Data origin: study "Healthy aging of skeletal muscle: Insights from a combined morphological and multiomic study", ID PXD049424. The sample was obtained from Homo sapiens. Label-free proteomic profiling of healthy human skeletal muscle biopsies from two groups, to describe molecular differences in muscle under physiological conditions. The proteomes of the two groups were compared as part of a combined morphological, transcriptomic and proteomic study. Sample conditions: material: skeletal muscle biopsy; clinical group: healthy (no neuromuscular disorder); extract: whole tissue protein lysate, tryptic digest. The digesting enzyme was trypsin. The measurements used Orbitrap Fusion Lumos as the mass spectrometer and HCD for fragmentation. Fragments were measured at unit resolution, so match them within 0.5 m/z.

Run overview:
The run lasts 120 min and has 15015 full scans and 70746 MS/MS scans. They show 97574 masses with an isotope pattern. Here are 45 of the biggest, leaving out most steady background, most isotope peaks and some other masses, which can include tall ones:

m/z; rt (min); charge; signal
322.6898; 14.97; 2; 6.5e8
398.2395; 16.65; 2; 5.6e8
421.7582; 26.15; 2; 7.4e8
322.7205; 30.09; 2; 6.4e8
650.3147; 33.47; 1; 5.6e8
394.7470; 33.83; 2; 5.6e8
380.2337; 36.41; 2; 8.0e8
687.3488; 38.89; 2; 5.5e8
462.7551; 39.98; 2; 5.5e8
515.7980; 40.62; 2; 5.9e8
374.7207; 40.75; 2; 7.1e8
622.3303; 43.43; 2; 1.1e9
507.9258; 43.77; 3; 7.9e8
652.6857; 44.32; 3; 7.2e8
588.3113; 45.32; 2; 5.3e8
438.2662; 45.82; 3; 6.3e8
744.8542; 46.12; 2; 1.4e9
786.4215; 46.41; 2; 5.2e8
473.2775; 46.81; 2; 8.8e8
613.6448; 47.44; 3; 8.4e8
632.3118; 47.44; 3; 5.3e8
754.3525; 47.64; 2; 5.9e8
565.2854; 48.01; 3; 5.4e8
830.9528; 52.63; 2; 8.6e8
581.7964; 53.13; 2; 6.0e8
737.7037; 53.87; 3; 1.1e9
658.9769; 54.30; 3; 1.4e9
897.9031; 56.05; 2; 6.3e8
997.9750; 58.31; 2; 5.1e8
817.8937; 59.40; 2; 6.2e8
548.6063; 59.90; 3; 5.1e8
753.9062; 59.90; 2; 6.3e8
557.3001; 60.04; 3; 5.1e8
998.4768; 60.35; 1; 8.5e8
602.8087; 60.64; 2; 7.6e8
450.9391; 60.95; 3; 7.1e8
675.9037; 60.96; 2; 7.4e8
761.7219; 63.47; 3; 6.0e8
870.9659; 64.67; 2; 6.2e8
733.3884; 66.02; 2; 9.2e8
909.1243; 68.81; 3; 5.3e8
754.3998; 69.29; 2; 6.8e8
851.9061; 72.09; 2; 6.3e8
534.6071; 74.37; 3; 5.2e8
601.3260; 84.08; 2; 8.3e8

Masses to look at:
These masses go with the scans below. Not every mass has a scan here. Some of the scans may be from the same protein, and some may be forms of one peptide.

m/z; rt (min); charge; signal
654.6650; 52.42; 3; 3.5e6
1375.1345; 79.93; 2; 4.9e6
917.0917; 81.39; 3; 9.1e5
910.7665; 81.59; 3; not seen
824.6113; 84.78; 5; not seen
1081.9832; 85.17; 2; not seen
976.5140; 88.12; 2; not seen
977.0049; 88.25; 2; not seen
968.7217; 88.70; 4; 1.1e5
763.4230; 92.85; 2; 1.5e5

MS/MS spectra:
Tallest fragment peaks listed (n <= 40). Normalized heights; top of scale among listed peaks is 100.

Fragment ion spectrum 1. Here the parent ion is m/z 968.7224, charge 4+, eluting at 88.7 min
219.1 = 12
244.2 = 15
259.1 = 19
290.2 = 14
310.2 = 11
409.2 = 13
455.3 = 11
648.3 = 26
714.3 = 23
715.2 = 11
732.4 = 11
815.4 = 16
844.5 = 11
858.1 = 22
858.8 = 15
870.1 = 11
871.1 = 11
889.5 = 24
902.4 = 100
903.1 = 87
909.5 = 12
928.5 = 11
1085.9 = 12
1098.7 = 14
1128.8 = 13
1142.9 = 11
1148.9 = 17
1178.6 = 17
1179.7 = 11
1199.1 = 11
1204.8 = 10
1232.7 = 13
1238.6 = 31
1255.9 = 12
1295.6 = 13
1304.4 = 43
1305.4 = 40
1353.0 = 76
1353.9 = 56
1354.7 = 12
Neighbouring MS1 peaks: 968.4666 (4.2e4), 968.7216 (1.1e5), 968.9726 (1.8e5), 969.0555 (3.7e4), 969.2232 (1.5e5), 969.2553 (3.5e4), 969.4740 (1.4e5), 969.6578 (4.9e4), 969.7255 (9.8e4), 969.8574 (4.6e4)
Hits:
#1 EEVDQMFAAFPPDVTGNLDYKNLVHIITHGEEKD (90%)
Interpreted peaks:
- y6, 714.3
- y7, 815.4
- y8, 928.5
- y10, 1178.6
- y20^2, 1148.9
- y22^2, 1255.9
- y23^2, 1304.4
- y23^3, 870.1
- y24^2, 1353.0
- y24^3, 902.4
- b2, 259.1
- b6, 732.4
- y2-18, 244.2
- b4-18, 455.3
- b22-18^2, 1232.7
- y6 M+1, 715.2
- y10 M+1, 1179.7

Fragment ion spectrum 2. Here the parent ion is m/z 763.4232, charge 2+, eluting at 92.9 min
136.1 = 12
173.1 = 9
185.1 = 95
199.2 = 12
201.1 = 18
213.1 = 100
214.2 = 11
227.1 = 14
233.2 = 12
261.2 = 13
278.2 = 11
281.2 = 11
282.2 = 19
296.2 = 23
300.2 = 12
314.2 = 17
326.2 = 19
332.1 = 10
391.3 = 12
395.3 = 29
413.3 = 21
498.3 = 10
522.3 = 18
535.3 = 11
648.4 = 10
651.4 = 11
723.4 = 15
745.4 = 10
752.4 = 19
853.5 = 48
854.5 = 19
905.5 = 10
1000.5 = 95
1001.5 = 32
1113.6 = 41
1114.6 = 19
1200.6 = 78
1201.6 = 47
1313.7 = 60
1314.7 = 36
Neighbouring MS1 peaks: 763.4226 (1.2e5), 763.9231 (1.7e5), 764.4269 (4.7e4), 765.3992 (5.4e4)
Hits:
#1 VLLSLFTTEMLMK (99%)
Interpreted peaks:
- y2, 278.2
- y3, 391.3
- y4, 522.3
- y5, 651.4
- y6, 752.4
- y7, 853.5
- y8, 1000.5
- y9, 1113.6
- y10, 1200.6
- y11, 1313.7
- b2, 213.1
- b3, 326.2
- b4, 413.3
- y2-17, 261.2
- y11-18^2, 648.4
- b4-18, 395.3
- a2, 185.1
- a5, 498.3
- y7 M+1, 854.5
- y8 M+1, 1001.5
- y9 M+1, 1114.6
- y10 M+1, 1201.6
- y11 M+1, 1314.7

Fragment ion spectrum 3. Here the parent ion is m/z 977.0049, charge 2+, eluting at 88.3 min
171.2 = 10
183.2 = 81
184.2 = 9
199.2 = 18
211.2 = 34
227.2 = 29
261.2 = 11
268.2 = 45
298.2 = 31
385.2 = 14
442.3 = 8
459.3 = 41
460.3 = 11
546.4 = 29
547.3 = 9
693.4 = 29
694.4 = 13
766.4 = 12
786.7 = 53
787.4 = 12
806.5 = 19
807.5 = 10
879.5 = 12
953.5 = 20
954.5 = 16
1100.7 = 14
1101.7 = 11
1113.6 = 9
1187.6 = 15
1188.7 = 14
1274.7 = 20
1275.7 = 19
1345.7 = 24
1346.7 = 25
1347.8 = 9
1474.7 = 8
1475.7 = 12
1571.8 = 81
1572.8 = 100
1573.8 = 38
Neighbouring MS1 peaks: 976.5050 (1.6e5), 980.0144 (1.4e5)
Hits: unknown

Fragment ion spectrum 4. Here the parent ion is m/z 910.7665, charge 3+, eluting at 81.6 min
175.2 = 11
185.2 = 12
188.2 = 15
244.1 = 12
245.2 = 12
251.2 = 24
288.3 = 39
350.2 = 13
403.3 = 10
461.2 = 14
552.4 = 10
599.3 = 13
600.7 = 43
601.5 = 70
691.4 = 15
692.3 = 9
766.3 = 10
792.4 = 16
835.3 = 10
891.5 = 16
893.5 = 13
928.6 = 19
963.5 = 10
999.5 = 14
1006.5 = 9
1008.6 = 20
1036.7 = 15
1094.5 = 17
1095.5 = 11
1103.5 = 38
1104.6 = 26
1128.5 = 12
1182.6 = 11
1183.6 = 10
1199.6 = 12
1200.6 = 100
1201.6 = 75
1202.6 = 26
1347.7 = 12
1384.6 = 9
Hits:
#1 FSKEEVDQMFAAFPPDVTGNLD(-h2o)YK (35%)
#2 none of these (65%)
Interpreted peaks:
- y6, 691.4
- y7, 792.4
- y8, 891.5
- y10, 1103.5
- y10^2, 552.4
- y11, 1200.6
- y11^2, 600.7
- y12, 1347.7
- b7, 835.3
- b8, 963.5
- b9, 1094.5
- b13^2, 766.3
- y11-18, 1182.6
- y9 or y18^2, 1006.5
- b9 M+1, 1095.5
- y10 M+1, 1104.6
- y11 M+1, 1201.6

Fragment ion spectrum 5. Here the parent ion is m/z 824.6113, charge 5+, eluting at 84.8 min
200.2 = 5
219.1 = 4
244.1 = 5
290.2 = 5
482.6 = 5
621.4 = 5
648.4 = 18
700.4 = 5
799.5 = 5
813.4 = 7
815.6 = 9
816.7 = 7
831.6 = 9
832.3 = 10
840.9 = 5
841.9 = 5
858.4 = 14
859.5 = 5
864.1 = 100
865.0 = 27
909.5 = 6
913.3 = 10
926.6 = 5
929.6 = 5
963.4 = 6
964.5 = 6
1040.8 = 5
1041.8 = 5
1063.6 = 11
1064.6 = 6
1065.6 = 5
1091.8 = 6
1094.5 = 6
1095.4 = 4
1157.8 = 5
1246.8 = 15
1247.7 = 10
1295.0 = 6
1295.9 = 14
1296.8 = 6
Hits:
#1 FSKEEVDQMFAAFPPDVTGNLDYKNLVHIITHGEEK (90%)
Interpreted peaks:
- y6, 700.4
- y7, 813.4
- y8, 926.6
- y9, 1063.6
- y14^2, 840.9
- y22^2, 1246.8
- y22^3, 831.6
- y23^3, 864.1
- y24^3, 913.3
- y34^3, 1295.9
- b8, 963.4
- b9, 1094.5
- y8-17, 909.5
- y9 M+1, 1064.6
- b9 M+1, 1095.4

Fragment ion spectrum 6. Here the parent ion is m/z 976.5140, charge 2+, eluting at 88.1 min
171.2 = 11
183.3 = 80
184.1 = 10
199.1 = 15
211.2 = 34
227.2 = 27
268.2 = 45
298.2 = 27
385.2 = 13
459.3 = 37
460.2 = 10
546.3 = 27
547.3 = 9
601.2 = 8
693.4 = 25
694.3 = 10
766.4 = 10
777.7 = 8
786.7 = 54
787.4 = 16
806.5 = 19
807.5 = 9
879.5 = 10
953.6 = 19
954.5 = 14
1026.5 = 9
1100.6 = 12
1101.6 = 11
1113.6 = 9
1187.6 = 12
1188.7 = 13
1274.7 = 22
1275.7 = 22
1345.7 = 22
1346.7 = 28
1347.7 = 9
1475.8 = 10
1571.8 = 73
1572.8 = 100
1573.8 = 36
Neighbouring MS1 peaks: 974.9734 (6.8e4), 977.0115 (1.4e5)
Hits:
#1 AVPIPEASSFFIFSPTNK (99%)
Interpreted peaks:
- y4, 459.3
- y5, 546.3
- y6, 693.4
- y7, 806.5
- y8, 953.6
- y9, 1100.6
- y10, 1187.6
- y11, 1274.7
- y12, 1345.7
- y14, 1571.8
- y14^2, 786.7
- b2, 171.2
- b3, 268.2
- b14-18, 1475.8
- b15-18, 1572.8
- y5 M+1, 547.3
- y6 M+1, 694.3
- y7 M+1, 807.5
- y8 M+1, 954.5
- y11 M+1, 1275.7
- b15-18 M+1, 1573.8

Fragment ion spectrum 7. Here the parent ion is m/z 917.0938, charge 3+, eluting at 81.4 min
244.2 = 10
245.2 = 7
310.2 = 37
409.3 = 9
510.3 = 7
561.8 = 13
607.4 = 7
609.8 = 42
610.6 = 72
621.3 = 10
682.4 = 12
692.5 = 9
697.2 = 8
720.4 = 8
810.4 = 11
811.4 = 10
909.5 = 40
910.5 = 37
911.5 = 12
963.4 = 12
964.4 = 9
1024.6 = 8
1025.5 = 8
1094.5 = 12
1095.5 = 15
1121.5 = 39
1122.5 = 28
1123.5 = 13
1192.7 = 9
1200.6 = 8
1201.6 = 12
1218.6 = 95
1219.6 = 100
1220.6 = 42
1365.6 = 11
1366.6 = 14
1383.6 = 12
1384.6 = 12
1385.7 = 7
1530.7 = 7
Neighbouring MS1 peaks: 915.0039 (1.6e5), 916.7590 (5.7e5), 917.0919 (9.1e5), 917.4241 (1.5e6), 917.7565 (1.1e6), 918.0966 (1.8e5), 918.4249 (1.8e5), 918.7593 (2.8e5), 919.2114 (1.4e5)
Compared with scan 5, this peptide measures about 1369.76 Da lighter. The peaks in common include scan 5's b8 and b9. Moved by the same mass, divided by the ion's charge: that scan's y22^2 to 561.8 (y10^2 here).
Hits:
#1 FSKEEVDQMFAAFPPDVTGN(deam)LDYK (50%)
#2 FSKEEVDQ(deam)MFAAFPPDVTGNLDYK (25%)
#3 none of these (25%)
Interpreted peaks for the leading candidate:
- y2, 310.2
- y7, 811.4
- y8, 910.5
- y9, 1025.5
- y10, 1122.5
- y10^2, 561.8
- y11, 1219.6
- y11^2, 610.6
- y12, 1366.6
- b6, 720.4
- b8, 963.4
- b9, 1094.5
- b12, 1383.6
- b12^2, 692.5
- b13, 1530.7
- y11-18, 1201.6
- b7-18^2, 409.3
- b12-18, 1365.6
- b5 or b10^2, 621.3
- y8 M+1, 911.5
- b8 M+1, 964.4
- y10 M+1, 1123.5
- b12 M+1, 1384.6

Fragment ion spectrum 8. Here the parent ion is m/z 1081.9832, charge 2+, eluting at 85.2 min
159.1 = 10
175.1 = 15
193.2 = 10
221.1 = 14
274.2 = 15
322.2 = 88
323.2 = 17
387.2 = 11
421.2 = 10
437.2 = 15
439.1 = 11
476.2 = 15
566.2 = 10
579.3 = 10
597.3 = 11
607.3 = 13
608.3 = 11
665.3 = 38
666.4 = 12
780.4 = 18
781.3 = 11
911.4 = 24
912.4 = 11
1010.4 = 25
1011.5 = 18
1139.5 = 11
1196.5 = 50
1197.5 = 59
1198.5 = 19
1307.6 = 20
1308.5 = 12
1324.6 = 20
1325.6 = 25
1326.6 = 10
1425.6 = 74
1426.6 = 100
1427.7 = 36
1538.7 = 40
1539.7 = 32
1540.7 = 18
Hits:
#1 GYMSWITQGEVMDVEDFR (99%)
Interpreted peaks:
- y1, 175.1
- y2, 322.2
- y3, 437.2
- y4, 566.2
- y5, 665.3
- y6, 780.4
- y7, 911.4
- y8, 1010.4
- y9, 1139.5
- y10, 1196.5
- y11, 1324.6
- y12, 1425.6
- y13, 1538.7
- b2, 221.1
- b4, 439.1
- y11-17, 1307.6
- b4-18, 421.2
- b5-18, 607.3
- a2, 193.2
- a5, 597.3
- immonium W, 159.1
- y5 M+1, 666.4
- y6 M+1, 781.3
- y7 M+1, 912.4
- y8 M+1, 1011.5
- y11-17 M+1, 1308.5
- y13 M+1, 1539.7

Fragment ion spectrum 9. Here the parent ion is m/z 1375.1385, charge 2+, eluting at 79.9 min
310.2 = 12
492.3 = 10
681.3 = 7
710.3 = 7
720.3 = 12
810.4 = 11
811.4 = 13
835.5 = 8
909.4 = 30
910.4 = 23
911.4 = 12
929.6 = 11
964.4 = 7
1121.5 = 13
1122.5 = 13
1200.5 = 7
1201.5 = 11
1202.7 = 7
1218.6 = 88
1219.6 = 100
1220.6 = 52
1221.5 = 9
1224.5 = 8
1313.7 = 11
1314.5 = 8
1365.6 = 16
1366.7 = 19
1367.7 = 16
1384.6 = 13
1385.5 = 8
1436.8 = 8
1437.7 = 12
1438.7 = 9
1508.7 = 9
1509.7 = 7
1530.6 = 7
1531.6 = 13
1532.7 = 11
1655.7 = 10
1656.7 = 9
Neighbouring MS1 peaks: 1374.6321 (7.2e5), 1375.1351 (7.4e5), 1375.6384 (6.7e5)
Hits:
#1 FSKEEVDQ(deam)MFAAFPPDVTGNLDYK (70%)
#2 FSKEEVDQMFAAFPPDVTGN(deam)LDYK (10%)
#3 none of these (20%)
Interpreted peaks for the leading candidate:
- y2, 310.2
- y7, 810.4
- y8, 909.4
- y10, 1121.5
- y11, 1218.6
- y12, 1365.6
- y13, 1436.8
- b4, 492.3
- b6, 720.3
- b7, 835.5
- b8, 964.4
- b11, 1313.7
- b12, 1384.6
- b13, 1531.6
- y11-18, 1200.5
- y11-17, 1201.5
- b10-18, 1224.5
- y11-17 M+1, 1202.7
- b11 M+1, 1314.5
- b12 M+1, 1385.5
- b13 M+1, 1532.7

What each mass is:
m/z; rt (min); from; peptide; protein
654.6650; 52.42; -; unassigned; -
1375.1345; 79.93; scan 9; FSKEEVDQ(deam)MFAAFPPDVTGNLDYK (site uncertain); MYL2
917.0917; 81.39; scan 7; FSKEEVDQMFAAFPPDVTGN(deam)LDYK (uncertain); MYL2, if the peptide is right
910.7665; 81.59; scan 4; FSKEEVDQMFAAFPPDVTGNLD(-h2o)YK (only a guess); MYL2, if the peptide is right
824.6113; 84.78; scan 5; FSKEEVDQMFAAFPPDVTGNLDYKNLVHIITHGEEK; MYL2
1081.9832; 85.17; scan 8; GYMSWITQGEVMDVEDFR; CACNA1S
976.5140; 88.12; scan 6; AVPIPEASSFFIFSPTNK; CACNA1S
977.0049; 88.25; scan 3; unassigned; -
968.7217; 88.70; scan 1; EEVDQMFAAFPPDVTGNLDYKNLVHIITHGEEKD; MYL2
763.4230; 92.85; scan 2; VLLSLFTTEMLMK; CACNA1S

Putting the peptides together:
- Scans 1, 5 and 9: 3 peptides of Myosin regulatory light chain 2, ventricular/cardiac muscle isoform (MYL2, P10916). These scans cover residues 130-166 of its 166 residues. Scans 4 and 7 may belong here too.
- Scans 2, 6 and 8: 3 peptides of Voltage-dependent L-type calcium channel subunit alpha-1S (CACNA1S, Q13698). These scans cover residues 365-382, 470-482 and 770-787 of its 1873 residues.